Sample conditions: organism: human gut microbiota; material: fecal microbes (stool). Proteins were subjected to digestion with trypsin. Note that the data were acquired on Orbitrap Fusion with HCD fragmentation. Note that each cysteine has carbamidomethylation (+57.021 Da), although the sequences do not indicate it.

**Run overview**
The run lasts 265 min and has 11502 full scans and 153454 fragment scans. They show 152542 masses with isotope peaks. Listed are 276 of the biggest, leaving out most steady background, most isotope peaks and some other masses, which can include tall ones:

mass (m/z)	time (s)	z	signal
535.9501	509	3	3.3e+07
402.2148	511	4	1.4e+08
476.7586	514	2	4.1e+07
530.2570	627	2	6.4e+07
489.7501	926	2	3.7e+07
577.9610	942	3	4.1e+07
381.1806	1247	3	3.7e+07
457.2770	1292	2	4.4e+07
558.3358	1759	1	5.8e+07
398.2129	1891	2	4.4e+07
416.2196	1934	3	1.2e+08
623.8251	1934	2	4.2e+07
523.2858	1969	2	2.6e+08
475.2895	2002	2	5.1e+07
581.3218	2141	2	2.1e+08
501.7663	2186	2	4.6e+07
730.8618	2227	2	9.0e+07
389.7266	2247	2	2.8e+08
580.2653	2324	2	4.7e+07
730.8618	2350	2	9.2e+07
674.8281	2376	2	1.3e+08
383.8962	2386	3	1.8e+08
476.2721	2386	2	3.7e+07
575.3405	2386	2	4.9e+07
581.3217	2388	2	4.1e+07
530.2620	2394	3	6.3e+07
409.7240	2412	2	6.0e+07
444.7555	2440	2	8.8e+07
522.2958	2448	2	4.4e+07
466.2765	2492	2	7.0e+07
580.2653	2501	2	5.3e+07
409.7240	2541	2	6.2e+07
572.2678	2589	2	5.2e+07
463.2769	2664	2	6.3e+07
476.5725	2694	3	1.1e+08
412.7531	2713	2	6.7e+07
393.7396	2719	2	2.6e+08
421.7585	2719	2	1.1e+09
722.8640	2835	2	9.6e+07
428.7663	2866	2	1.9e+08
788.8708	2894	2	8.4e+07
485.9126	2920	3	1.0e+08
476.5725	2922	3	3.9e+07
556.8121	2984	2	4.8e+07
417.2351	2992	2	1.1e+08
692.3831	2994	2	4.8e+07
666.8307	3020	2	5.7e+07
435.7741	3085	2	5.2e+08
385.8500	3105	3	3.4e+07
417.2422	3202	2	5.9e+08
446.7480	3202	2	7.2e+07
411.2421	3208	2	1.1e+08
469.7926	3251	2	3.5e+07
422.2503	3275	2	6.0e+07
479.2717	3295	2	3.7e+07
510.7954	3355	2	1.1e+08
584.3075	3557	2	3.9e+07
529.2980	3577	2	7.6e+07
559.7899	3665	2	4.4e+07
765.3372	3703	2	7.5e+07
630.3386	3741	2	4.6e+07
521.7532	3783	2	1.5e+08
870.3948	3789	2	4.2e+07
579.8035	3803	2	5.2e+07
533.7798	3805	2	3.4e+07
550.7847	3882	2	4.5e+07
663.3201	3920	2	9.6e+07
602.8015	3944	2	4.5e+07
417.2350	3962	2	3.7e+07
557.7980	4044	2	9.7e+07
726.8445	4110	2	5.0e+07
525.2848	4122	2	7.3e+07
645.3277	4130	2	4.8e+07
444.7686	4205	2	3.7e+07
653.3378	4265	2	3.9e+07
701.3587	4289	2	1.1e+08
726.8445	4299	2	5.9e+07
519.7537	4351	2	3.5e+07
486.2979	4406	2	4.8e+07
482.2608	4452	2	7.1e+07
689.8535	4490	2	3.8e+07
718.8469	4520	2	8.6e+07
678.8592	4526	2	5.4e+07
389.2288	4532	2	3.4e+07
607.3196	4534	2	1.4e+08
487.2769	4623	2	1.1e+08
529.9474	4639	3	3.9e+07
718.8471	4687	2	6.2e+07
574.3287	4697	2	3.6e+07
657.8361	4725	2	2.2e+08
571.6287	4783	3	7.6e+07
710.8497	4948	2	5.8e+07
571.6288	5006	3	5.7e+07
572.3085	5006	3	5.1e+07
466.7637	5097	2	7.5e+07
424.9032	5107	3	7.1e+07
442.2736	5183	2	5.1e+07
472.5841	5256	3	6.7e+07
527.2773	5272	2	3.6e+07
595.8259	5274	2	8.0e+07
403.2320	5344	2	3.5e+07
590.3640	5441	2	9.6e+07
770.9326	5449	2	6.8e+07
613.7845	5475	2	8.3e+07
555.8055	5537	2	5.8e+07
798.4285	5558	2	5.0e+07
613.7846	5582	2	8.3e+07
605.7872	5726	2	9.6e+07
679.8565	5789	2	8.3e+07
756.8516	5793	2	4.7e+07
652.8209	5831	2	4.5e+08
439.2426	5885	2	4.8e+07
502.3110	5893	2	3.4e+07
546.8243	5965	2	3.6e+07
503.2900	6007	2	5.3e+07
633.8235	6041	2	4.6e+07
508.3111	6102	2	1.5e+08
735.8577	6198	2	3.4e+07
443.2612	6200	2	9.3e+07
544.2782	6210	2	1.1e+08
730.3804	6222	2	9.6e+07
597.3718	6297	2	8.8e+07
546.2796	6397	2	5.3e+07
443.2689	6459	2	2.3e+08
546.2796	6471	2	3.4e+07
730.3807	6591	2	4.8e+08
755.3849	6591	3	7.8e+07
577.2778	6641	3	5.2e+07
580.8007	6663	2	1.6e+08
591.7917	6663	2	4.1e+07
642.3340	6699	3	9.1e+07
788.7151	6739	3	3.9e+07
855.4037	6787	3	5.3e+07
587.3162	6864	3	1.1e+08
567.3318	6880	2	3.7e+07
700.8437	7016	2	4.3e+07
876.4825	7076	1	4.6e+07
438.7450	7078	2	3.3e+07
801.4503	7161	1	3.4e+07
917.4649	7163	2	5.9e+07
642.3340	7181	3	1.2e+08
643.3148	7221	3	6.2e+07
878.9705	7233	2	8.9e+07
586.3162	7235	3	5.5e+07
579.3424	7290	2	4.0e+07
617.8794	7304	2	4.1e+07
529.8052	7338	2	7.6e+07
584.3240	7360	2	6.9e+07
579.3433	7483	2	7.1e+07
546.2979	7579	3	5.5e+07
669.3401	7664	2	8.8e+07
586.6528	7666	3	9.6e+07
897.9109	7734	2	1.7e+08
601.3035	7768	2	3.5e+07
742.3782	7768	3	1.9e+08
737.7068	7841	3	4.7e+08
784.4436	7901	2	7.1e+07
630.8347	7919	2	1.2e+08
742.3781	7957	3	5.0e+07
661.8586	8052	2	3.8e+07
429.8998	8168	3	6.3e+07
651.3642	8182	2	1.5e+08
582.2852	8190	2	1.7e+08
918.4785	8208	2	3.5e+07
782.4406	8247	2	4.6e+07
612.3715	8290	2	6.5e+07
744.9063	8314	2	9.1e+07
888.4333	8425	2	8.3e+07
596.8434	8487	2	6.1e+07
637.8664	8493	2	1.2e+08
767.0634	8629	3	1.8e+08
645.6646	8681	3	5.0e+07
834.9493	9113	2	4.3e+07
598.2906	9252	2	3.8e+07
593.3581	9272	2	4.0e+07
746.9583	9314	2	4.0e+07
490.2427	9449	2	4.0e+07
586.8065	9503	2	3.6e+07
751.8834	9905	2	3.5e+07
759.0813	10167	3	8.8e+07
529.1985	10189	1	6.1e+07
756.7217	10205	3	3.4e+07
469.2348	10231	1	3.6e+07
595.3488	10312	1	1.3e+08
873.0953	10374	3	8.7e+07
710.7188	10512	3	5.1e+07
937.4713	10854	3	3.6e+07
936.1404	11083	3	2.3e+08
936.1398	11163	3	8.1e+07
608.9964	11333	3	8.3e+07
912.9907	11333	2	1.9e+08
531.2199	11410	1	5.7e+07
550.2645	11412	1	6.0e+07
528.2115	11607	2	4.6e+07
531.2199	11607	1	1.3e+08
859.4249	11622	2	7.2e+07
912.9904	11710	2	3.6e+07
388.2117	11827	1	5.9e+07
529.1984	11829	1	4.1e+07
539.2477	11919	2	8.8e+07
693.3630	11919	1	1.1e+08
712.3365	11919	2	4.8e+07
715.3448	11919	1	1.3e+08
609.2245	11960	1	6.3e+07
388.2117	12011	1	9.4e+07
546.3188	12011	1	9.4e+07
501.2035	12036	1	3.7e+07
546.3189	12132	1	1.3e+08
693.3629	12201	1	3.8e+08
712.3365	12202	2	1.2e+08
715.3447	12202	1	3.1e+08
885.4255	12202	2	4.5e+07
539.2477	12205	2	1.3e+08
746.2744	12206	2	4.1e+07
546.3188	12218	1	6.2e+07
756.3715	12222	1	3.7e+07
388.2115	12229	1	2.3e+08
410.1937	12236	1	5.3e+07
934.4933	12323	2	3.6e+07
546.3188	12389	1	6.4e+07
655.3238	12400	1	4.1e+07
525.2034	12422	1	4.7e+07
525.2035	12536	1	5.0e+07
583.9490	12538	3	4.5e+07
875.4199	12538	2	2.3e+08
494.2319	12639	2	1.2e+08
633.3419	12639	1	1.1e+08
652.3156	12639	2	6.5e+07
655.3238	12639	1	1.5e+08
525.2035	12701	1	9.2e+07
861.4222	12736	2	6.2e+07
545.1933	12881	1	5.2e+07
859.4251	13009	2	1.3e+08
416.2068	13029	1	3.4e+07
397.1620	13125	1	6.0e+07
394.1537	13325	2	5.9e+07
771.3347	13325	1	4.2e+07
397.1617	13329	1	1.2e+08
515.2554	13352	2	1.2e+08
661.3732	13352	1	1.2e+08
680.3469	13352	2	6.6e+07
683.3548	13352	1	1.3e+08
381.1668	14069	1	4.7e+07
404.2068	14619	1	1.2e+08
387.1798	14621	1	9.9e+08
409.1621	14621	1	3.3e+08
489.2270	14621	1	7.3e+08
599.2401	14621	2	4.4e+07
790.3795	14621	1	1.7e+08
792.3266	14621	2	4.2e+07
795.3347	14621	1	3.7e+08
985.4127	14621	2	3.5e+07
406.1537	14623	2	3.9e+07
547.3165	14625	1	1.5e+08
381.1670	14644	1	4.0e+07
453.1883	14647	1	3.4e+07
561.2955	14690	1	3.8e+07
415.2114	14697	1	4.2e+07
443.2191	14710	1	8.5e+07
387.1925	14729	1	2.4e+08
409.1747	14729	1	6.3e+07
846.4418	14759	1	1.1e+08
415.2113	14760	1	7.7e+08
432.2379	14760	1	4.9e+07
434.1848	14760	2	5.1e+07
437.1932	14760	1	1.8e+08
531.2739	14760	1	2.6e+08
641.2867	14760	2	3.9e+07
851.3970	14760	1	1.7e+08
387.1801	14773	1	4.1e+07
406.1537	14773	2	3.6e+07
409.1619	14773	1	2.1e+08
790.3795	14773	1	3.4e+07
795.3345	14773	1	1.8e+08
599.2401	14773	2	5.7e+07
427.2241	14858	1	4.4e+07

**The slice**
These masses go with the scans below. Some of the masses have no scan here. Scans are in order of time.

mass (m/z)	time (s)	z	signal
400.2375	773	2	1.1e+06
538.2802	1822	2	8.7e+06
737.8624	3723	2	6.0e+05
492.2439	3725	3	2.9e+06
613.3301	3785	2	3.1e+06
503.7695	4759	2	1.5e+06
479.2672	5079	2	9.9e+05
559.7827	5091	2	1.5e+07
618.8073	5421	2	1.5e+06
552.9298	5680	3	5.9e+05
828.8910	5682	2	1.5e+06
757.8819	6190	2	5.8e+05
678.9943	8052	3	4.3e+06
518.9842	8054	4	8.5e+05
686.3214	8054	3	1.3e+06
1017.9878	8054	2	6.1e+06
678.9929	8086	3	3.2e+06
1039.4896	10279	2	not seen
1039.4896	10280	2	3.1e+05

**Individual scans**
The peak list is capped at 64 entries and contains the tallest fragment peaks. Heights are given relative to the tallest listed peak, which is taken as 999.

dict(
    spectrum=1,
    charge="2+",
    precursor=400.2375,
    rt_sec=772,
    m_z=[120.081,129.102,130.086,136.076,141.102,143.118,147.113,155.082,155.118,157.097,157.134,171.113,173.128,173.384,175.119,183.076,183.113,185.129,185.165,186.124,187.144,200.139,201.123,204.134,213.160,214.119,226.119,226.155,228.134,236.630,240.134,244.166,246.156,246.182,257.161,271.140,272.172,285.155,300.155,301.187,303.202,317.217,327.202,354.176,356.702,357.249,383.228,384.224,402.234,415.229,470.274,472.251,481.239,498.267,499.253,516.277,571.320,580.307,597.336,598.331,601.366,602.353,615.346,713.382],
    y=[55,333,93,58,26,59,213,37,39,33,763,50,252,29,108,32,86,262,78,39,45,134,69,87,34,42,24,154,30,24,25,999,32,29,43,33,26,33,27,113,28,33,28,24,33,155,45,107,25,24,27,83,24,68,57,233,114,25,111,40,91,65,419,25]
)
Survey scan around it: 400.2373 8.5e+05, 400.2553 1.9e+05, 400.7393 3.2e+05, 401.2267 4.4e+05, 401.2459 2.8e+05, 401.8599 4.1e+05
Annotation: 147.113 = y(1) +K; 244.166 = y(2) +P; 402.234 = y(4) +GT; 516.277 = y(5) +N; 615.346 = y(6) +V; 185.129 = b(2) +AL; 129.102 = y(1)-H2O; 130.086 = y(1)-NH3; 226.155 = y(2)-H2O; 327.202 = y(3)-H2O; 384.224 = y(4)-H2O; 498.267 = y(5)-H2O; 499.253 = y(5)-NH3; 597.336 = y(6)-H2O; 157.134 = a(2); 185.165 = int. LV-CO; 186.124 = int. VN-CO; 213.160 = int. LV; 214.119 = int. VN; 271.140 = int. VNG
Candidate: ALVNGTPK
ID confidence: 0.90
Competing matches: none in contention

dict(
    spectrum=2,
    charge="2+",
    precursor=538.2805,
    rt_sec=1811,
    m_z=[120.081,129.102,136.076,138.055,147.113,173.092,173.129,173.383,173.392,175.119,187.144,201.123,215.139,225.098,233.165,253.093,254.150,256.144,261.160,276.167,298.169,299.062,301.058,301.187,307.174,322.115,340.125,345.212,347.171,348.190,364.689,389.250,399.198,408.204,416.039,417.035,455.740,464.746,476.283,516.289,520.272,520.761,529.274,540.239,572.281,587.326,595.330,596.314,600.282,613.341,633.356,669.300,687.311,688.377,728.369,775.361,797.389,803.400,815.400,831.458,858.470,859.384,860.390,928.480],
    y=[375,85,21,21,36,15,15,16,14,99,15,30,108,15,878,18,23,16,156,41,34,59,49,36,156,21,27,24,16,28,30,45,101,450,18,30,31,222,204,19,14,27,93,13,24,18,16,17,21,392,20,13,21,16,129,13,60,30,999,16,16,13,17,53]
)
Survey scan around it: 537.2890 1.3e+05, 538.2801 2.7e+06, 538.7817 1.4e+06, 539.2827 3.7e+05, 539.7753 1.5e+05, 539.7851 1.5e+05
Annotation: 175.119 = y(1) +R; 276.167 = y(2) +T; 389.250 = y(3) +I; 476.283 = y(4) +S; 613.341 = y(5) +H; 307.174 = y(5)^2+; 728.369 = y(6) +D; 364.689 = y(6)^2+; 815.400 = y(7) +S; 408.204 = y(7)^2+; 928.480 = y(8) +I; 464.746 = y(8)^2+; 261.160 = b(2) +FI; 348.190 = b(3) +S; 600.282 = b(5) +DH; 687.311 = b(6) +S; 595.330 = y(5)-H2O; 596.314 = y(5)-NH3; 298.169 = y(5)-H2O^2+; 797.389 = y(7)-H2O; 399.198 = y(7)-H2O^2+; 455.740 = y(8)-H2O^2+; 669.300 = b(6)-H2O; 233.165 = a(2); 572.281 = a(5); 529.274 = precursor-H2O^2+; 173.129 = int. IS-CO; 187.144 = int. IT-CO; 201.123 = int. IS; 215.139 = int. IT; 225.098 = int. HS; 253.093 = int. DH; 322.115 = int. SDH-H2O; 340.125 = int. SDH; 120.081 = Imm-F
Candidate: FISDHSITR
ID confidence: 0.99
Competing matches: none in contention

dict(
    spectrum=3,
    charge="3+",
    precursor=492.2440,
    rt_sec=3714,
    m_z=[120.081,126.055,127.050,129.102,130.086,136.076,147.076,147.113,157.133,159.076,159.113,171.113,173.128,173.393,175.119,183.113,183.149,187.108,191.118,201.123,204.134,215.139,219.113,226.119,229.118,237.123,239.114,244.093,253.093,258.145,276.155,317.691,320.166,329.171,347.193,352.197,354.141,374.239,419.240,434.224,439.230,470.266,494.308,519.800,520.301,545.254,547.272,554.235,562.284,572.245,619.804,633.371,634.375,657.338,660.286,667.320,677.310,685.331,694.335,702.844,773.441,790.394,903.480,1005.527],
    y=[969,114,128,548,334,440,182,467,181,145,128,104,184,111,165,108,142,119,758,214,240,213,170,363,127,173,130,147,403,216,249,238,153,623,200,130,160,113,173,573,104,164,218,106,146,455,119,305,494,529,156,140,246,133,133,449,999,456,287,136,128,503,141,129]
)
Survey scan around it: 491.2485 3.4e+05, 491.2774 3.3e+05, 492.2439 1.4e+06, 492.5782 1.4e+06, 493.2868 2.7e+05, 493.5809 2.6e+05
Annotation: 147.113 = y(1) +K; 276.155 = y(2) +E; 347.193 = y(3) +A; 434.224 = y(4) +S; 562.284 = y(5) +Q; 677.310 = y(6) +D; 790.394 = y(7) +L; 903.480 = y(8) +I; 219.113 = b(2) +AF; 572.245 = b(5) +DHT; 685.331 = b(6) +I; 129.102 = y(1)-H2O; 130.086 = y(1)-NH3; 258.145 = y(2)-H2O; 545.254 = y(5)-NH3; 660.286 = y(6)-NH3; 619.804 = y(11)-H2O^2+; 554.235 = b(5)-H2O; 667.320 = b(6)-H2O; 191.118 = a(2); 657.338 = a(6); 159.076 = int. SA; 201.123 = int. LD-CO; 215.139 = int. TI; 229.118 = int. LD; 239.114 = int. HT; 244.093 = int. DQ; 253.093 = int. DH; 352.197 = int. HTI; 354.141 = int. DHT; 120.081 = Imm-F
Candidate: AFDHTILDQSAEK
ID confidence: 0.99
Competing matches: none in contention

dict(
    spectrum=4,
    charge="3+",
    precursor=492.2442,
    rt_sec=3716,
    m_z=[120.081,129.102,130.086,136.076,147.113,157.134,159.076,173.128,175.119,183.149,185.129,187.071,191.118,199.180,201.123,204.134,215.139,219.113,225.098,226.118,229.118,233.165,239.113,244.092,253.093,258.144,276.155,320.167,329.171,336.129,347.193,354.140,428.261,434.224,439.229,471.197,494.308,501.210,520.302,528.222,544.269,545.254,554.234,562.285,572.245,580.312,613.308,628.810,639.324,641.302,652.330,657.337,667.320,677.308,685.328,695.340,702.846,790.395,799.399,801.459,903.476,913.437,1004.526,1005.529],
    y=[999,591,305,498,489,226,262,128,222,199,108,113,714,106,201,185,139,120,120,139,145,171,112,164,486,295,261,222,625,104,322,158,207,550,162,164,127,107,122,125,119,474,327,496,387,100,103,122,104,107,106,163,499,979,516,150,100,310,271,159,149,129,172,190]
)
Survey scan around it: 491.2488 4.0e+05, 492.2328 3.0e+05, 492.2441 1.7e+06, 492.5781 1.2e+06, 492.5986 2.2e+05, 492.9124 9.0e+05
The same precursor as scan 3 and at about the same time. Recurring here: that scan's y(1), y(2), y(3), y(4), y(5), y(6), y(7) and y(8).
Annotation: 147.113 = y(1) +K; 276.155 = y(2) +E; 347.193 = y(3) +A; 434.224 = y(4) +S; 562.285 = y(5) +Q; 677.308 = y(6) +D; 790.395 = y(7) +L; 903.476 = y(8) +I; 1004.526 = y(9) +T; 628.810 = y(11)^2+ +DH; 219.113 = b(2) +AF; 471.197 = b(4) +DH; 572.245 = b(5) +T; 685.328 = b(6) +I; 913.437 = b(8) +LD; 129.102 = y(1)-H2O; 130.086 = y(1)-NH3; 258.144 = y(2)-H2O; 544.269 = y(5)-H2O; 545.254 = y(5)-NH3; 554.234 = b(5)-H2O; 667.320 = b(6)-H2O; 191.118 = a(2); 657.337 = a(6); 159.076 = int. SA; 201.123 = int. LD-CO; 215.139 = int. TI; 225.098 = int. DH-CO; 229.118 = int. LD; 239.113 = int. HT; 244.092 = int. DQ; 253.093 = int. DH; 336.129 = int. DHT-H2O; 354.140 = int. DHT; 501.210 = int. FDHT; 120.081 = Imm-F; 1005.529 = y(9) 13C
Candidate: AFDHTILDQSAEK
ID confidence: 0.99
Competing matches: none in contention

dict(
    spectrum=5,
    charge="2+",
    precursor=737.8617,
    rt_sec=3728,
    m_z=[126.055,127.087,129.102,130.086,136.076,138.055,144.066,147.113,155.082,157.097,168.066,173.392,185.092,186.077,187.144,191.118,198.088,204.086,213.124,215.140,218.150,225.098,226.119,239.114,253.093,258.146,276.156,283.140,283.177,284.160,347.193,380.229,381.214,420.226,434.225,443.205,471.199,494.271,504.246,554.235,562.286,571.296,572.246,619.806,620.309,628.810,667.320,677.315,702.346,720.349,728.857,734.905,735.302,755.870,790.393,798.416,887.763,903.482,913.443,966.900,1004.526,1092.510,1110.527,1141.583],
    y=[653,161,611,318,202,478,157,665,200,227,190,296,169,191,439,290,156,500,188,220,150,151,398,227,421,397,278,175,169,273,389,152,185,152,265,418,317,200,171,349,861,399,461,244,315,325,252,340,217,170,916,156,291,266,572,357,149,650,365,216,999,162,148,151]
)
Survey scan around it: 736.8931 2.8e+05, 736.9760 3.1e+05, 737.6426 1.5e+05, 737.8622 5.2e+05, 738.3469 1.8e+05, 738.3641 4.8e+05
The same neutral mass as scan 3, in a different charge state and at about the same time. The peaks in common include scan 3's y(1), y(2), y(3), y(4), y(5), y(6), y(7) and y(8).
Annotation: 147.113 = y(1) +K; 276.156 = y(2) +E; 347.193 = y(3) +A; 434.225 = y(4) +S; 562.286 = y(5) +Q; 677.315 = y(6) +D; 790.393 = y(7) +L; 903.482 = y(8) +I; 1004.526 = y(9) +T; 1141.583 = y(10) +H; 571.296 = y(10)^2+; 628.810 = y(11)^2+ +D; 702.346 = y(12)^2+ +F; 471.199 = b(4); 572.246 = b(5) +T; 798.416 = b(7) +IL; 913.443 = b(8) +D; 129.102 = y(1)-H2O; 130.086 = y(1)-NH3; 258.146 = y(2)-H2O; 619.806 = y(11)-H2O^2+; 554.235 = b(5)-H2O; 667.320 = b(6)-H2O; 1110.527 = b(10)-H2O; 191.118 = a(2); 443.205 = a(4); 728.857 = precursor-H2O^2+; 187.144 = int. TI-CO; 215.140 = int. TI; 225.098 = int. DH-CO; 239.114 = int. HT; 253.093 = int. DH; 620.309 = y(11)-H2O^2+ 13C
Candidate: AFDHTILDQSAEK
ID confidence: 0.99
Competing matches: none in contention

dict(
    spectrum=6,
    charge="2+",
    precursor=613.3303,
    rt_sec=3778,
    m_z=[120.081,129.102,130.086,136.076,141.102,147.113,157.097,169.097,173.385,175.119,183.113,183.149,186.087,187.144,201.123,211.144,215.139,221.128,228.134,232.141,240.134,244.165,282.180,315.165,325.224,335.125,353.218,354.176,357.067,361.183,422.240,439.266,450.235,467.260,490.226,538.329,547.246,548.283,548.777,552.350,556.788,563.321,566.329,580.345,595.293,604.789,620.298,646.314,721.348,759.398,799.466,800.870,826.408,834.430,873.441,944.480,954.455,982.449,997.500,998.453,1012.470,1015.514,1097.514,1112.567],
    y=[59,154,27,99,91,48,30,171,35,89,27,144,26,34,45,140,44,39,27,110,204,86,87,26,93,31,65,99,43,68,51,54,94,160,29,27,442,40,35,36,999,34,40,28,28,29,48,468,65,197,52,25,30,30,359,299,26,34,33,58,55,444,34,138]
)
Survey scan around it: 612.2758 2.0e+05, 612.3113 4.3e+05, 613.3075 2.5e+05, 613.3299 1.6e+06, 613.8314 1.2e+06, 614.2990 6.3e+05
Annotation: 175.119 = y(1) +R; 232.141 = y(2) +G; 361.183 = y(3) +E; 490.226 = y(4) +E; 547.246 = y(5) +G; 646.314 = y(6) +V; 759.398 = y(7) +L; 873.441 = y(8) +N; 944.480 = y(9) +A; 1015.514 = y(10) +A; 1112.567 = y(11) +P; 556.788 = y(11)^2+; 211.144 = b(2) +IP; 282.180 = b(3) +A; 353.218 = b(4) +A; 467.260 = b(5) +N; 580.345 = b(6) +L; 997.500 = y(10)-H2O; 450.235 = b(5)-NH3; 563.321 = b(6)-NH3; 183.149 = a(2); 325.224 = a(4); 439.266 = a(5); 552.350 = a(6); 129.102 = int. VG-CO; 141.102 = int. PA-CO; 157.097 = int. VG; 169.097 = int. PA; 186.087 = int. AN; 228.134 = int. NL; 240.134 = int. PAA; 354.176 = int. PAAN; 566.329 = int. PAANLV
Candidate: IPAANLVGEEGR
ID confidence: 0.99
Competing matches: none in contention

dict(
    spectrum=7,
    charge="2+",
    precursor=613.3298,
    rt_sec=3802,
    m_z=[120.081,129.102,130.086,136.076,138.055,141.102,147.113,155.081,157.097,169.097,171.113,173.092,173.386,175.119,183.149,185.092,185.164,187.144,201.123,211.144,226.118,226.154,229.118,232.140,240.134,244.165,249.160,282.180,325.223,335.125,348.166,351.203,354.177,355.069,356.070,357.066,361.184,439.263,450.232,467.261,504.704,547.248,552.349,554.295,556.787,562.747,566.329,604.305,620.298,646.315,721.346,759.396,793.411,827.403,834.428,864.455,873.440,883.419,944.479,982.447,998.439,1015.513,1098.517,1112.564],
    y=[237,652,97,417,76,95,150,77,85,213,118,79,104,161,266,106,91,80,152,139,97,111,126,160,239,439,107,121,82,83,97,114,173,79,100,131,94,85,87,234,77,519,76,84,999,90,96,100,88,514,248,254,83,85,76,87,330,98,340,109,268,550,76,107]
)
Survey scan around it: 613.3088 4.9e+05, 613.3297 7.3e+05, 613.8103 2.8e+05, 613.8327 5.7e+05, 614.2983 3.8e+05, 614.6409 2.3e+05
The same precursor as scan 6 and at about the same time. The peaks in common include scan 6's y(5), y(6), y(7), y(8), y(9), y(10), y(11) and y(11)^2+.
Annotation: 175.119 = y(1) +R; 232.140 = y(2) +G; 361.184 = y(3) +E; 547.248 = y(5) +GE; 646.315 = y(6) +V; 759.396 = y(7) +L; 873.440 = y(8) +N; 944.479 = y(9) +A; 1015.513 = y(10) +A; 1112.564 = y(11) +P; 556.787 = y(11)^2+; 211.144 = b(2) +IP; 282.180 = b(3) +A; 467.261 = b(5) +AN; 450.232 = b(5)-NH3; 183.149 = a(2); 439.263 = a(5); 129.102 = int. VG-CO; 141.102 = int. PA-CO; 157.097 = int. VG; 169.097 = int. PA; 240.134 = int. PAA; 354.177 = int. PAAN; 566.329 = int. PAANLV
Candidate: IPAANLVGEEGR
ID confidence: 0.99
Competing matches: none in contention

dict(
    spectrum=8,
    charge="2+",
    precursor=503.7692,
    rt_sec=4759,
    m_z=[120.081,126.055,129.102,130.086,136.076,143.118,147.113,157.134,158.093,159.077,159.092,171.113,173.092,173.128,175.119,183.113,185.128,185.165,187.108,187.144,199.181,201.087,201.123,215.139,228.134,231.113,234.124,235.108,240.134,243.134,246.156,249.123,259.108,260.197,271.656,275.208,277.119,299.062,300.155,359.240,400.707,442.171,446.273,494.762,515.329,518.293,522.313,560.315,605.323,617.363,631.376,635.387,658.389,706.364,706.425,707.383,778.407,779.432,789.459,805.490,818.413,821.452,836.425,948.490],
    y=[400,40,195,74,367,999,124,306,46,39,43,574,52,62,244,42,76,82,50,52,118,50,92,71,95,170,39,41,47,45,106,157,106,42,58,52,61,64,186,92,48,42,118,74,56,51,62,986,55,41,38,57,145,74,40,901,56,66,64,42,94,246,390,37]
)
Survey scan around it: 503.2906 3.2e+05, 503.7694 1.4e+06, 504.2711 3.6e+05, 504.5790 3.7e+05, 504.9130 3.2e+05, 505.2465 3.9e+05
Annotation: 175.119 = y(1) +R; 246.156 = y(2) +A; 359.240 = y(3) +L; 446.273 = y(4) +S; 560.315 = y(6) +GG; 707.383 = y(7) +F; 836.425 = y(8) +E; 171.113 = b(2) +GL; 300.155 = b(3) +E; 158.093 = y(1)-NH3; 271.656 = y(6)-H2O^2+; 818.413 = y(8)-H2O; 143.118 = a(2); 494.762 = precursor-H2O^2+; 157.134 = int. LA-CO; 173.128 = int. SL-CO; 183.113 = int. SL-H2O; 185.128 = int. LA; 201.123 = int. SL; 215.139 = int. LE-CO; 243.134 = int. LE; 249.123 = int. EF-CO; 259.108 = int. EF-H2O; 277.119 = int. EF; 120.081 = Imm-F
Candidate: GLEFGGSLAR
ID confidence: 0.99
Competing matches: none in contention

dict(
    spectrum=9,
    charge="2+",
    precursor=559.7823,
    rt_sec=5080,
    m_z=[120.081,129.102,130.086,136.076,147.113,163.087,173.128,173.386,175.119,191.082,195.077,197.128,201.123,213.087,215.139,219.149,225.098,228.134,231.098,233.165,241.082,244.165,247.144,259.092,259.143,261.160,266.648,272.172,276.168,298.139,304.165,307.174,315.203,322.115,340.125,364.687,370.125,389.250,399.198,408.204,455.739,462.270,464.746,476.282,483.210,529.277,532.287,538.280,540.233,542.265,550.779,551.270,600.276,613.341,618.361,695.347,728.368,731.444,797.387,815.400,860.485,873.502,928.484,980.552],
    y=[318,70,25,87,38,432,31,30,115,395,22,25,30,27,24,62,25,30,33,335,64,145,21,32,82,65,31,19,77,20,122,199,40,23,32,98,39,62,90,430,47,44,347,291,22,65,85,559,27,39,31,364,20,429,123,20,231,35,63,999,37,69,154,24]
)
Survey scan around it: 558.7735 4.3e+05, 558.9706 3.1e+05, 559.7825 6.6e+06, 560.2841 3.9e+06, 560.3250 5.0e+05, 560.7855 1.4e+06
Compared with scan 2, the neutral mass is about 43.00 Da heavier. Recurring here: that scan's y(5), y(5)^2+, y(6), y(6)^2+, y(7), y(7)^2+, y(8) and y(8)^2+. Shifted by that mass: scan 2's b(2) to 304.165.
Annotation: 175.119 = y(1) +R; 276.168 = y(2) +T; 389.250 = y(3) +I; 476.282 = y(4) +S; 613.341 = y(5) +H; 307.174 = y(5)^2+; 728.368 = y(6) +D; 364.687 = y(6)^2+; 815.400 = y(7) +S; 408.204 = y(7)^2+; 928.484 = y(8) +I; 464.746 = y(8)^2+; 191.082 = b(1) +(+43.01)-F; 304.165 = b(2) +I; 259.143 = y(2)-NH3; 797.387 = y(7)-H2O; 399.198 = y(7)-H2O^2+; 455.739 = y(8)-H2O^2+; 163.087 = a(1); 550.779 = precursor-H2O^2+; 551.270 = precursor-NH3^2+; 173.128 = int. IS-CO; 197.128 = int. IT-H2O; 201.123 = int. IS; 215.139 = int. IT; 225.098 = int. HS; 322.115 = int. SDH-H2O; 340.125 = int. SDH; 120.081 = Imm-F
Candidate: (+43.01)-FISDHSITR
ID confidence: 0.85
Competing matches: another sequence or form, probability 0.15

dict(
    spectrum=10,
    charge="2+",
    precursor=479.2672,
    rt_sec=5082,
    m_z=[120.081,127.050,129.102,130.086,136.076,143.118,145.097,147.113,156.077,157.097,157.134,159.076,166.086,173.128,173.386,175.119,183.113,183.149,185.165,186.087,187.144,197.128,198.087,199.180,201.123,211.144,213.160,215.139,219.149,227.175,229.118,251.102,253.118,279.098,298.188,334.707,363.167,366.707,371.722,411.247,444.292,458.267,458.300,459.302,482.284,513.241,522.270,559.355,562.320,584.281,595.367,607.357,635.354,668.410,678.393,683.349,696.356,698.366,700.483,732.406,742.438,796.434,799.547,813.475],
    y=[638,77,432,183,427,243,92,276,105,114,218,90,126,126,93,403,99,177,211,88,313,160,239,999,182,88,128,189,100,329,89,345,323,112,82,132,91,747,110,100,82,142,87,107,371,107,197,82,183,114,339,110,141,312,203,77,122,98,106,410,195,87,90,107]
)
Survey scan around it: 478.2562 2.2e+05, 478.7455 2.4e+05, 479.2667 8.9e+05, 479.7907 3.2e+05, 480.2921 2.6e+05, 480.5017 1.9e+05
Annotation: 175.119 = y(1) +R; 482.284 = y(4) +VAH; 595.367 = y(5) +I; 298.188 = y(5)^2+; 742.438 = y(6) +F; 371.722 = y(6)^2+; 813.475 = y(7) +A; 363.167 = b(3) +(+43.01)-TAF; 198.087 = b(2)-H2O; 120.081 = Imm-F
Candidate: (+43.01)-TAFIVAHR
ID confidence: 0.85
Competing matches: another sequence or form, probability 0.15

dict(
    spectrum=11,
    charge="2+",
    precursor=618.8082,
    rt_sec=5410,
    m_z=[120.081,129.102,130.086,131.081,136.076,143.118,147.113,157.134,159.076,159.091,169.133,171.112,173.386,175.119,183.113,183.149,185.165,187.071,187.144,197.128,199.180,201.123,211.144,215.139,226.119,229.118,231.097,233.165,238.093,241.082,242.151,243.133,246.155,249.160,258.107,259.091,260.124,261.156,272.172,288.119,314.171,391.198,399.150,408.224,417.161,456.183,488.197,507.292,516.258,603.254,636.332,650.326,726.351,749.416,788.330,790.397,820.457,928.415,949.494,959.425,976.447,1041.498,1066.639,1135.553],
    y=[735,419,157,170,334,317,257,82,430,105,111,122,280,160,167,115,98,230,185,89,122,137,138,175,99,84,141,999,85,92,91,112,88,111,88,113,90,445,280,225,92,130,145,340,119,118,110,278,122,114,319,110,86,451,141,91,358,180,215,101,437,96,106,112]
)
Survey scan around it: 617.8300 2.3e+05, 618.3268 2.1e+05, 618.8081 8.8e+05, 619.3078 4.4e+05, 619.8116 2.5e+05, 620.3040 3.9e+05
Annotation: 147.113 = y(1) +K; 261.156 = y(2) +N; 408.224 = y(3) +F; 507.292 = y(4) +V; 636.332 = y(5) +E; 749.416 = y(6) +L; 820.457 = y(7) +A; 949.494 = y(8) +E; 1135.553 = y(10) +GE; 159.076 = b(2) +TG; 288.119 = b(3) +E; 417.161 = b(4) +E; 488.197 = b(5) +A; 129.102 = y(1)-H2O; 130.086 = y(1)-NH3; 391.198 = y(3)-NH3; 399.150 = b(4)-H2O; 131.081 = a(2); 260.124 = a(3); 187.071 = int. GE; 201.123 = int. EV-CO; 215.139 = int. LE-CO; 229.118 = int. EV; 231.097 = int. EE-CO; 241.082 = int. EE-H2O; 243.133 = int. LE; 259.091 = int. EE; 314.171 = int. EAL; 120.081 = Imm-F
Candidate: TGEEALEVFNK
ID confidence: 0.99
Competing matches: none in contention

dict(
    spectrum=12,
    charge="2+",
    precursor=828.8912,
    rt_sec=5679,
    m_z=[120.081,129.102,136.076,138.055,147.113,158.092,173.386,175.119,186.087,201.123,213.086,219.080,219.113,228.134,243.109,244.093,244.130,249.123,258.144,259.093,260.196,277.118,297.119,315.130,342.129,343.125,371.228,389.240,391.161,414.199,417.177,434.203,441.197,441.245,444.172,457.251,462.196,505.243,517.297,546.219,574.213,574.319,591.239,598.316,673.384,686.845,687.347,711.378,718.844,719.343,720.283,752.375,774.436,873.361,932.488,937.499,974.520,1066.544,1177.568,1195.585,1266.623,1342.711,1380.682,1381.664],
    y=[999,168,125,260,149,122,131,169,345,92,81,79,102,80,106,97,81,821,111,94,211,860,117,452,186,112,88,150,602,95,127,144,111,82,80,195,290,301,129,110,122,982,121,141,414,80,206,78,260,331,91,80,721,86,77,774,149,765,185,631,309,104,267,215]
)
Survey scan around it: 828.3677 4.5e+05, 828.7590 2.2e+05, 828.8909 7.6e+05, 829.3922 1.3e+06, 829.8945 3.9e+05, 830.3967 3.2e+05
Annotation: 147.113 = y(1) +K; 260.196 = y(2) +I; 389.240 = y(3) +E; 517.297 = y(4) +Q; 574.319 = y(5) +G; 673.384 = y(6) +V; 774.436 = y(7) +T; 937.499 = y(8) +Y; 1066.544 = y(9) +E; 1195.585 = y(10) +E; 1266.623 = y(11) +A; 277.118 = b(2) +FE; 391.161 = b(3) +N; 462.196 = b(4) +A; 591.239 = b(5) +E; 720.283 = b(6) +E; 129.102 = y(1)-H2O; 371.228 = y(3)-H2O; 1177.568 = y(10)-H2O; 574.213 = b(5)-NH3; 249.123 = a(2); 434.203 = a(4); 158.092 = int. NA-CO; 186.087 = int. NA; 201.123 = int. TV; 244.093 = int. EN; 258.144 = int. TVG; 259.093 = int. EE; 297.119 = int. ENA-H2O; 315.130 = int. ENA; 414.199 = int. VGQE; 444.172 = int. ENAE; 120.081 = Imm-F; 136.076 = Imm-Y
Candidate: FENAEEYTVGQEIK
ID confidence: 0.99
Competing matches: none in contention

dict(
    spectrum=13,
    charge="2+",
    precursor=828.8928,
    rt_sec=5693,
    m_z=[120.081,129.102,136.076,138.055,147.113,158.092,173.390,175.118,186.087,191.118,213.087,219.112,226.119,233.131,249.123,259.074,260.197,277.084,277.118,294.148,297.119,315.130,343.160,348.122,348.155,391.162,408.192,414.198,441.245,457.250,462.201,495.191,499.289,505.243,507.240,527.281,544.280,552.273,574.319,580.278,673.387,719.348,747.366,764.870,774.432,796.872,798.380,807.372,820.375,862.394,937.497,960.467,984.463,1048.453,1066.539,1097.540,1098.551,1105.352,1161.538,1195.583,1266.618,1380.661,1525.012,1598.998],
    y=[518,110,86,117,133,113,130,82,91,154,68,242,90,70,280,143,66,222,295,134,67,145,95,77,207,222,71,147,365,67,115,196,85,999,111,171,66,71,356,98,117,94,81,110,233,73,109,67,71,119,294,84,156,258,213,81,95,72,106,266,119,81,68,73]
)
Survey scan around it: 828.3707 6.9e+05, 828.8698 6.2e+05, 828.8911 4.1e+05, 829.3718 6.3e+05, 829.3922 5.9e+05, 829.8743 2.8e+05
Same precursor as scan 12 and at about the same time. Shared peaks include scan 12's y(2), y(5), y(6), y(7), y(8), y(9), y(10) and y(11).
Annotation: 147.113 = y(1) +K; 260.197 = y(2) +I; 574.319 = y(5) +GQE; 673.387 = y(6) +V; 774.432 = y(7) +T; 937.497 = y(8) +Y; 1066.539 = y(9) +E; 1195.583 = y(10) +E; 1266.618 = y(11) +A; 1380.661 = y(12) +N; 277.118 = b(2) +FE; 391.162 = b(3) +N; 462.201 = b(4) +A; 129.102 = y(1)-H2O; 499.289 = y(4)-H2O; 249.123 = a(2); 820.375 = precursor-NH3^2+; 297.119 = int. ENA-H2O; 315.130 = int. ENA; 414.198 = int. VGQE; 120.081 = Imm-F; 136.076 = Imm-Y
Candidate: FENAEEYTVGQEIK
ID confidence: 0.99
Competing matches: none in contention

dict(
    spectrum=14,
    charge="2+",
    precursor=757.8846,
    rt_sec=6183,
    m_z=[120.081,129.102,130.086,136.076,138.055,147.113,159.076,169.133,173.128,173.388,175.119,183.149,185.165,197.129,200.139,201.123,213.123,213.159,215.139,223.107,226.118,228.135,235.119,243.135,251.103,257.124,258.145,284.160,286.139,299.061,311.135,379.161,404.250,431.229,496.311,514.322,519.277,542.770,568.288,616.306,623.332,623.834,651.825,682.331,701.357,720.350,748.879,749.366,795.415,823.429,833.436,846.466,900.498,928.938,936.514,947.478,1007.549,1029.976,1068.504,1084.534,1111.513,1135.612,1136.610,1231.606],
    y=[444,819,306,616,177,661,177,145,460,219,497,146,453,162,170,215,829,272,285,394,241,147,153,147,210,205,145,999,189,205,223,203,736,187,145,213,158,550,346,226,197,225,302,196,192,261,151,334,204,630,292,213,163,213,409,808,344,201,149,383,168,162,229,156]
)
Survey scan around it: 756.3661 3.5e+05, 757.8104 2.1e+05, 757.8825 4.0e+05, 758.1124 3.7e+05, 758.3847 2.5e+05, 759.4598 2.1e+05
Annotation: 147.113 = y(1) +K; 404.250 = y(4) +SGL; 519.277 = y(5) +D; 720.350 = y(7) +NS; 833.436 = y(8) +L; 947.478 = y(9) +N; 1084.534 = y(10) +H; 542.770 = y(10)^2+; 1231.606 = y(11) +F; 616.306 = y(11)^2+; 651.825 = y(12)^2+ +A; 701.357 = y(13)^2+ +V; 213.123 = b(2) +(+42.01)-AV; 284.160 = b(3) +A; 431.229 = b(4) +F; 568.288 = b(5) +H; 682.331 = b(6) +N; 795.415 = b(7) +L; 1111.513 = b(10) +NSD; 129.102 = y(1)-H2O; 130.086 = y(1)-NH3; 748.879 = precursor-H2O^2+; 749.366 = precursor-NH3^2+; 200.139 = int. NL-CO; 228.135 = int. NL; 258.145 = int. SGL; 120.081 = Imm-F
Candidate: (+42.01)-AVAFHNLNSDSGLK
ID confidence: 0.99
Competing matches: none in contention

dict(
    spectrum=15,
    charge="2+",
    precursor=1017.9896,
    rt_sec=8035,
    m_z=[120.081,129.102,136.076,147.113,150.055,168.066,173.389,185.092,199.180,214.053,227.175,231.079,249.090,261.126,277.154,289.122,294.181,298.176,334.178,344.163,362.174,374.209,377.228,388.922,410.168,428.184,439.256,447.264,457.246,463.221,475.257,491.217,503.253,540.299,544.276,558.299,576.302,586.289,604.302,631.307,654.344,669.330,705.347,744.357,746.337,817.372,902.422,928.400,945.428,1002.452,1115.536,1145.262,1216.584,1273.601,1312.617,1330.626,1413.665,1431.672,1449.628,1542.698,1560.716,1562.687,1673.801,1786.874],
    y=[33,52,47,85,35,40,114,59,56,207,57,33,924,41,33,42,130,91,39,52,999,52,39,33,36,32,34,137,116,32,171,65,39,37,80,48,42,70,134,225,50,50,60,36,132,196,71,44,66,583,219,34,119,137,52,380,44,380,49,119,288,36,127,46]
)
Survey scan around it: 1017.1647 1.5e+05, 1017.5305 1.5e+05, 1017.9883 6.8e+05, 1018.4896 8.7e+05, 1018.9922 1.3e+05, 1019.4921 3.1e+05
Annotation: 147.113 = y(1) +K; 294.181 = y(2) +F; 457.246 = y(3) +Y; 544.276 = y(4) +S; 631.307 = y(5) +S; 746.337 = y(6) +D; 817.372 = y(7) +A; 945.428 = y(8) +Q; 1002.452 = y(9) +G; 1115.536 = y(10) +I; 1216.584 = y(11) +T; 1273.601 = y(12) +G; 1330.626 = y(13) +G; 1431.672 = y(14) +T; 1560.716 = y(15) +E; 1673.801 = y(16) +L; 1786.874 = y(17) +L; 249.090 = b(2) +TM(+15.99); 362.174 = b(3) +L; 475.257 = b(4) +L; 604.302 = b(5) +E; 705.347 = b(6) +T; 129.102 = y(1)-H2O; 277.154 = y(2)-NH3; 928.400 = y(8)-NH3; 1312.617 = y(13)-H2O; 1413.665 = y(14)-H2O; 1542.698 = y(15)-H2O; 185.092 = b(2)-CH4SO; 231.079 = b(2)-H2O; 298.176 = b(3)-CH4SO; 344.163 = b(3)-H2O; 540.299 = b(5)-CH4SO; 586.289 = b(5)-H2O; 744.357 = b(7)-H2O; 902.422 = b(9)-H2O; 334.178 = a(3); 447.264 = a(4); 576.302 = a(5); 199.180 = int. LL-CO; 227.175 = int. LL; 261.126 = int. M(+15.99)L; 374.209 = int. M(+15.99)LL; 503.253 = int. M(+15.99)LLE; 120.081 = Imm-F; 136.076 = Imm-Y
Candidate: TM(+15.99)LLETGGTIGQADSSYFK
ID confidence: 0.99
Competing matches: none in contention

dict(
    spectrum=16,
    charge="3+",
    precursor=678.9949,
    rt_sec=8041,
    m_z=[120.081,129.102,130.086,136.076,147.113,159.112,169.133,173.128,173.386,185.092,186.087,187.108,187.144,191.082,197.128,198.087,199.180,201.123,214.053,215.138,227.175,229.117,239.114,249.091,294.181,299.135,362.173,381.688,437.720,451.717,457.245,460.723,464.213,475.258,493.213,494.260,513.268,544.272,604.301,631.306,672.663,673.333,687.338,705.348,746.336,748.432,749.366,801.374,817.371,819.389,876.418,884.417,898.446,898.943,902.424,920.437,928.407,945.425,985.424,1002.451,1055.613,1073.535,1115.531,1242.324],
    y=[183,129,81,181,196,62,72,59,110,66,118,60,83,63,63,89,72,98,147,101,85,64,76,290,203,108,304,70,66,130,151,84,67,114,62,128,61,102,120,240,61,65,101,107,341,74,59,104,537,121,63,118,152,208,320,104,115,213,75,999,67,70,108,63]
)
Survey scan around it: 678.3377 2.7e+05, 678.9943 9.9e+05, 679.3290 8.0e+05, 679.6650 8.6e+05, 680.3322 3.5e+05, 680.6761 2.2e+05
Same neutral mass as scan 15, at another charge and at about the same time. Shared peaks include that scan's y(3), y(4), y(5), y(6), y(7), y(8), y(9) and y(10).
Annotation: 147.113 = y(1) +K; 294.181 = y(2) +F; 457.245 = y(3) +Y; 544.272 = y(4) +S; 631.306 = y(5) +S; 746.336 = y(6) +D; 817.371 = y(7) +A; 945.425 = y(8) +Q; 1002.451 = y(9) +G; 1115.531 = y(10) +I; 249.091 = b(2) +TM(+15.99); 362.173 = b(3) +L; 475.258 = b(4) +L; 604.301 = b(5) +E; 705.348 = b(6) +T; 819.389 = b(8) +GG; 920.437 = b(9) +T; 129.102 = y(1)-H2O; 130.086 = y(1)-NH3; 928.407 = y(8)-NH3; 464.213 = y(8)-H2O^2+; 985.424 = y(9)-NH3; 493.213 = y(9)-NH3^2+; 185.092 = b(2)-CH4SO; 687.338 = b(6)-H2O; 801.374 = b(8)-H2O; 902.424 = b(9)-H2O; 186.087 = int. GQ; 187.144 = int. TI-CO; 197.128 = int. TI-H2O; 199.180 = int. LL-CO; 215.138 = int. TI; 227.175 = int. LL; 120.081 = Imm-F; 136.076 = Imm-Y
Candidate: TM(+15.99)LLETGGTIGQADSSYFK
ID confidence: 0.99
Competing matches: none in contention

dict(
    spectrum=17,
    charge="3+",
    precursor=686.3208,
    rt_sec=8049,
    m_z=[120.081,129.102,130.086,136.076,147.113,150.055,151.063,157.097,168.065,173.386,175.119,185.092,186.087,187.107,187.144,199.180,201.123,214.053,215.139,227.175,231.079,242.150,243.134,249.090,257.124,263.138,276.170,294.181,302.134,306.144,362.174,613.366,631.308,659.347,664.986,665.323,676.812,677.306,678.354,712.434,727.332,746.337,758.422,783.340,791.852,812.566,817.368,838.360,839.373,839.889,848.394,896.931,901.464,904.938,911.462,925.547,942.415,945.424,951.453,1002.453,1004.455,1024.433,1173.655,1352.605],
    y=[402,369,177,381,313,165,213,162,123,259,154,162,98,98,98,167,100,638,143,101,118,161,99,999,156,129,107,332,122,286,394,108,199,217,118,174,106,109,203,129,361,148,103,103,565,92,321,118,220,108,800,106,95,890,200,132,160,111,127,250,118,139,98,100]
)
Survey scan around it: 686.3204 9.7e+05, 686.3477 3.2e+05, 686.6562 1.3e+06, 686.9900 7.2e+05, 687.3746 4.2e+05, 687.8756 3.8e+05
Annotation: nothing assigned
Candidate: no reliable match

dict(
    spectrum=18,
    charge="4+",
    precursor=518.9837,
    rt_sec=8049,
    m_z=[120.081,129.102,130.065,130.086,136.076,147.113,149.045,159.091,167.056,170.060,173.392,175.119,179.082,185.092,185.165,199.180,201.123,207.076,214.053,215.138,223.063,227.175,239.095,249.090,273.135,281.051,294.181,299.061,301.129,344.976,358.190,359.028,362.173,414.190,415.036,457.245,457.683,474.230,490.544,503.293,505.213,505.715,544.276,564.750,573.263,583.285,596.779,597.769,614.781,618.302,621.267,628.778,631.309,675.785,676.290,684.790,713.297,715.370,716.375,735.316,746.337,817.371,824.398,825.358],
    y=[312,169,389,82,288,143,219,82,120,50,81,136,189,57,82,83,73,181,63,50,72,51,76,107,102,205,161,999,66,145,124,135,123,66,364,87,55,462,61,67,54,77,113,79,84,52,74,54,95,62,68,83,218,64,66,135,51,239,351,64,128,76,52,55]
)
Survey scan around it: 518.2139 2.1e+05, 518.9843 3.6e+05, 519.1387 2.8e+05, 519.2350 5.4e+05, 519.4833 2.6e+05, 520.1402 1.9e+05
Annotation: nothing assigned
Candidate: no confident match

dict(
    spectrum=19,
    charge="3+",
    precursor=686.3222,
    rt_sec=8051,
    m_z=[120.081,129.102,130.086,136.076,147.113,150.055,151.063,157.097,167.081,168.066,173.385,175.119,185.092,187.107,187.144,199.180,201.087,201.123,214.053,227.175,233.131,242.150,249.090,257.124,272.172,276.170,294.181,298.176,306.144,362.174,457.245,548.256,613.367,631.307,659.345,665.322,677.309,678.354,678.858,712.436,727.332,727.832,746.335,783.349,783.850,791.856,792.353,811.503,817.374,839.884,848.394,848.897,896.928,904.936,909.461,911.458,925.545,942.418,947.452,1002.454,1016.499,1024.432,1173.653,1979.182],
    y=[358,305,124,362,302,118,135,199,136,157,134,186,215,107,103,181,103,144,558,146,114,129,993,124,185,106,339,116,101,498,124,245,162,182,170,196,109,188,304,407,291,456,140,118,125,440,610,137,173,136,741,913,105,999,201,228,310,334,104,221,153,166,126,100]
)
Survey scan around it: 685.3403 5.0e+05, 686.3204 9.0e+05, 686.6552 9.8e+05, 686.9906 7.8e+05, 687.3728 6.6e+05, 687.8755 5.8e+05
Relative to scan 15, the neutral mass is about 21.98 Da heavier. Shared peaks include that scan's b(3), y(1), y(2), y(3), y(5), y(6), y(7) and y(9). Shifted by that mass: that scan's b(6) to 727.332.
Annotation: 147.113 = y(1) +K; 294.181 = y(2) +F; 457.245 = y(3) +Y; 631.307 = y(5) +SS; 746.335 = y(6) +D; 817.374 = y(7) +A; 1002.454 = y(9) +GQ; 791.856 = y(15)^2+; 848.394 = y(16)^2+ +L; 904.936 = y(17)^2+ +L; 249.090 = b(2) +TM(+15.99); 362.174 = b(3) +L; 727.332 = b(6) +LE(+21.98)T; 942.418 = b(9) +GGT; 129.102 = y(1)-H2O; 130.086 = y(1)-NH3; 276.170 = y(2)-H2O; 839.884 = y(16)-NH3^2+; 185.092 = b(2)-CH4SO; 298.176 = b(3)-CH4SO; 199.180 = int. LL-CO; 227.175 = int. LL; 257.124 = int. GQA; 120.081 = Imm-F; 136.076 = Imm-Y; 792.353 = y(15)^2+ 13C; 848.897 = y(16)^2+ 13C
Candidate: TM(+15.99)LLETGGTIGQADSSYFK and a sodium ion in place of a proton (+21.982 Da), position not fixed by the fragments
ID confidence: 0.90
Competing matches: none in contention

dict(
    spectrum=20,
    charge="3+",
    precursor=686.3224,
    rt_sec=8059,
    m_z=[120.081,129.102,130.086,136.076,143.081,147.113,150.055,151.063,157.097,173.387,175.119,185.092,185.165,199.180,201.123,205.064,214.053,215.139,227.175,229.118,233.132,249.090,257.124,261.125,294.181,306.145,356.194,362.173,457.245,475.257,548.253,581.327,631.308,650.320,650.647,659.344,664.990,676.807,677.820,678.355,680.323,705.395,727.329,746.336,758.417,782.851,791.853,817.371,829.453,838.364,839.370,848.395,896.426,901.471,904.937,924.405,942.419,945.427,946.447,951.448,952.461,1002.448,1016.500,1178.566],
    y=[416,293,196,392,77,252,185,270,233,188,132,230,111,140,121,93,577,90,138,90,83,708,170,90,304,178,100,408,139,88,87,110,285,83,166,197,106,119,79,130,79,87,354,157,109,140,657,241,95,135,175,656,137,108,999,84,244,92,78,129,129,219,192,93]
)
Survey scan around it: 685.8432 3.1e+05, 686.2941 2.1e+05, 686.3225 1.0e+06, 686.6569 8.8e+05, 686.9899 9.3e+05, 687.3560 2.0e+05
The same precursor as scan 19 and at about the same time. Shared peaks include scan 19's y(3), y(5), y(6), y(7), y(9), y(15)^2+, y(16)^2+ and y(17)^2+.
Annotation: 147.113 = y(1) +K; 294.181 = y(2) +F; 457.245 = y(3) +Y; 631.308 = y(5) +SS; 746.336 = y(6) +D; 817.371 = y(7) +A; 945.427 = y(8) +Q; 1002.448 = y(9) +G; 791.853 = y(15)^2+; 848.395 = y(16)^2+ +L; 904.937 = y(17)^2+ +L; 249.090 = b(2) +TM(+15.99); 362.173 = b(3) +L; 475.257 = b(4) +L; 727.329 = b(6) +E(+21.98)T; 942.419 = b(9) +GGT; 129.102 = y(1)-H2O; 130.086 = y(1)-NH3; 782.851 = y(15)-H2O^2+; 896.426 = y(17)-NH3^2+; 185.092 = b(2)-CH4SO; 924.405 = b(9)-H2O; 664.990 = precursor-CH4SO^3+; 680.323 = precursor-H2O^3+; 199.180 = int. LL-CO; 215.139 = int. TI; 227.175 = int. LL; 233.132 = int. M(+15.99)L-CO; 257.124 = int. GQA; 261.125 = int. M(+15.99)L; 120.081 = Imm-F; 136.076 = Imm-Y
Candidate: TM(+15.99)LLETGGTIGQADSSYFK + a sodium ion in place of a proton (+21.982 Da) (site open)
ID confidence: 0.90
Competing matches: none in contention

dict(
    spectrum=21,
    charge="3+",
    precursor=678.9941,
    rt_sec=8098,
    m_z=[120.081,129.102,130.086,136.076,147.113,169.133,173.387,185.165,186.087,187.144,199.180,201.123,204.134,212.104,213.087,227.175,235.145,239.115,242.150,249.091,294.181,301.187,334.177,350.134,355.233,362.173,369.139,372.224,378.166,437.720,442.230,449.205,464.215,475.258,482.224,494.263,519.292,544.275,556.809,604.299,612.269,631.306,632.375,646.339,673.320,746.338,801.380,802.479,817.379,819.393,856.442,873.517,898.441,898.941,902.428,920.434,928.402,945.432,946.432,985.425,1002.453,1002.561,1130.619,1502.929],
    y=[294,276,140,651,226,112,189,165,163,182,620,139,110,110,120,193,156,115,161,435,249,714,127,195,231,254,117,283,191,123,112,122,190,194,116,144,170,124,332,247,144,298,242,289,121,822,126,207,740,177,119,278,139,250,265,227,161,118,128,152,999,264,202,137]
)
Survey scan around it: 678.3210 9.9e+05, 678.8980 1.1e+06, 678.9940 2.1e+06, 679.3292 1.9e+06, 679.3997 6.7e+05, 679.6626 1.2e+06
The same precursor as scan 16. Recurring here: that scan's y(1), y(2), y(4), y(5), y(6), y(7), y(8) and y(9).
Annotation: 147.113 = y(1) +K; 294.181 = y(2) +F; 544.275 = y(4) +SY; 631.306 = y(5) +S; 746.338 = y(6) +D; 817.379 = y(7) +A; 945.432 = y(8) +Q; 1002.453 = y(9) +G; 249.091 = b(2) +TM(+15.99); 362.173 = b(3) +L; 475.258 = b(4) +L; 604.299 = b(5) +E; 819.393 = b(8) +TGG; 920.434 = b(9) +T; 129.102 = y(1)-H2O; 130.086 = y(1)-NH3; 928.402 = y(8)-NH3; 464.215 = y(8)-H2O^2+; 985.425 = y(9)-NH3; 801.380 = b(8)-H2O; 856.442 = b(9)-CH4SO; 902.428 = b(9)-H2O; 334.177 = a(3); 673.320 = precursor-NH3^3+; 186.087 = int. GQ; 199.180 = int. LL-CO; 227.175 = int. LL; 120.081 = Imm-F; 136.076 = Imm-Y; 946.432 = y(8) 13C
Candidate: TM(+15.99)LLETGGTIGQADSSYFK
ID confidence: 0.99
Competing matches: none in contention

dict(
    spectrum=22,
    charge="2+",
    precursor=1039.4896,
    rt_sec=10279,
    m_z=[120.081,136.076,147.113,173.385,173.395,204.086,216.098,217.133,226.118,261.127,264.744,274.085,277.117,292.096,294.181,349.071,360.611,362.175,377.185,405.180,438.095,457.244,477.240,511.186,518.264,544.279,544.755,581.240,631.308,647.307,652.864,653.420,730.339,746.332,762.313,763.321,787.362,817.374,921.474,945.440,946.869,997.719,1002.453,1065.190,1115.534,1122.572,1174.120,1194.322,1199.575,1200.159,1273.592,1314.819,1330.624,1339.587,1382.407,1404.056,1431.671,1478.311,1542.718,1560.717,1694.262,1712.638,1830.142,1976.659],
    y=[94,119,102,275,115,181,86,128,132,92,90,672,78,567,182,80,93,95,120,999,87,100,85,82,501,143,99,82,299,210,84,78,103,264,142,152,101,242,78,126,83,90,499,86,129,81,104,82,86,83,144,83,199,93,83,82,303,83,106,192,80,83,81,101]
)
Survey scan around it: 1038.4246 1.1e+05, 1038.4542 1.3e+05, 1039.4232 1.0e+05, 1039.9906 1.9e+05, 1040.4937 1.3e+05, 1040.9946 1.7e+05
Relative to scan 15, the neutral mass is about 43.00 Da heavier. Shared peaks include scan 15's y(5), y(6), y(7), y(9), y(10), y(13), y(14) and y(15). Moved by the same mass: scan 15's b(2) to 292.096, b(3) to 405.180, b(4) to 518.264, b(5) to 647.307.
Annotation: 147.113 = y(1) +K; 294.181 = y(2) +F; 457.244 = y(3) +Y; 544.279 = y(4) +S; 631.308 = y(5) +S; 746.332 = y(6) +D; 817.374 = y(7) +A; 1002.453 = y(9) +GQ; 1115.534 = y(10) +I; 1330.624 = y(13) +GGT; 1431.671 = y(14) +T; 1560.717 = y(15) +E; 292.096 = b(2) +(+43.01)-TM(+15.99); 405.180 = b(3) +L; 518.264 = b(4) +L; 647.307 = b(5) +E; 1542.718 = y(15)-H2O; 274.085 = b(2)-H2O; 730.339 = b(6)-H2O; 787.362 = b(7)-H2O; 377.185 = a(3); 216.098 = int. TGG; 261.127 = int. M(+15.99)L; 120.081 = Imm-F; 136.076 = Imm-Y
Candidate: (+43.01)-TM(+15.99)LLETGGTIGQADSSYFK
ID confidence: 0.90
Competing matches: none in contention

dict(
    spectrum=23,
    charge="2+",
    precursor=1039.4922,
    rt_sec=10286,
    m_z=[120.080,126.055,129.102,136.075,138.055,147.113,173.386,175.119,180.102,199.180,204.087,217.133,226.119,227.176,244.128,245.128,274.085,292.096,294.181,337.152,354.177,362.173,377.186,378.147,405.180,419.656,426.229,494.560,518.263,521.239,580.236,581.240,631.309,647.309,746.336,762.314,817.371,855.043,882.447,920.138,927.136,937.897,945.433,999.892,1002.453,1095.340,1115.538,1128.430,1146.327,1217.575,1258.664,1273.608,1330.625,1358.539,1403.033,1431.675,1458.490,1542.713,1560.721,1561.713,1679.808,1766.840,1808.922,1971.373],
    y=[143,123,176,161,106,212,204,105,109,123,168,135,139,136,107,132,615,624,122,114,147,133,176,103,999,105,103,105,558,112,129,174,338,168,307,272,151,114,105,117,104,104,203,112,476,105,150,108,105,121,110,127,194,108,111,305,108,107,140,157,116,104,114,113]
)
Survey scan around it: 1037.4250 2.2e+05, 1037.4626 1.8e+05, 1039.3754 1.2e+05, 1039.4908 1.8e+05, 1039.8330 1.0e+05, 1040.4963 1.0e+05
The same precursor as scan 22 and at about the same time. Recurring here: that scan's y(5), y(6), y(7), y(9), y(10), y(13), y(14) and y(15).
Annotation: 147.113 = y(1) +K; 294.181 = y(2) +F; 631.309 = y(5) +SSY; 746.336 = y(6) +D; 817.371 = y(7) +A; 945.433 = y(8) +Q; 1002.453 = y(9) +G; 1115.538 = y(10) +I; 1273.608 = y(12) +GT; 1330.625 = y(13) +G; 1431.675 = y(14) +T; 1560.721 = y(15) +E; 292.096 = b(2) +(+43.01)-TM(+15.99); 405.180 = b(3) +L; 518.263 = b(4) +L; 647.309 = b(5) +E; 129.102 = y(1)-H2O; 1542.713 = y(15)-H2O; 274.085 = b(2)-H2O; 377.186 = a(3); 199.180 = int. LL-CO; 227.176 = int. LL; 120.080 = Imm-F; 136.075 = Imm-Y; 1561.713 = y(15) 13C
Candidate: (+43.01)-TM(+15.99)LLETGGTIGQADSSYFK
ID confidence: 0.90
Competing matches: none in contention

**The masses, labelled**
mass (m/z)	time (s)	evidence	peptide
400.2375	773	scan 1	ALVNGTPK
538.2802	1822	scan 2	FISDHSITR
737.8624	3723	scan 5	AFDHTILDQSAEK
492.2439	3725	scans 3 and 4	AFDHTILDQSAEK
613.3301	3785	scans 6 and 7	IPAANLVGEEGR
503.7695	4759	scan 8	GLEFGGSLAR
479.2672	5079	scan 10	(+43.01)-TAFIVAHR
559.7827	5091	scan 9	(+43.01)-FISDHSITR
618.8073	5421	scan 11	TGEEALEVFNK
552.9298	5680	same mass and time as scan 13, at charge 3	FENAEEYTVGQEIK
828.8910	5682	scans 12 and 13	FENAEEYTVGQEIK
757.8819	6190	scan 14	(+42.01)-AVAFHNLNSDSGLK
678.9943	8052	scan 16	TM(+15.99)LLETGGTIGQADSSYFK
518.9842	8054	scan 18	unlabelled
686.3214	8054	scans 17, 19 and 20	TM(+15.99)LLETGGTIGQADSSYFK with a sodium ion in place of a proton (+21.982 Da) (unlocalised)
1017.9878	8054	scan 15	TM(+15.99)LLETGGTIGQADSSYFK
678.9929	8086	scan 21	TM(+15.99)LLETGGTIGQADSSYFK
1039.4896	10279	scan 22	(+43.01)-TM(+15.99)LLETGGTIGQADSSYFK
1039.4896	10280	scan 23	(+43.01)-TM(+15.99)LLETGGTIGQADSSYFK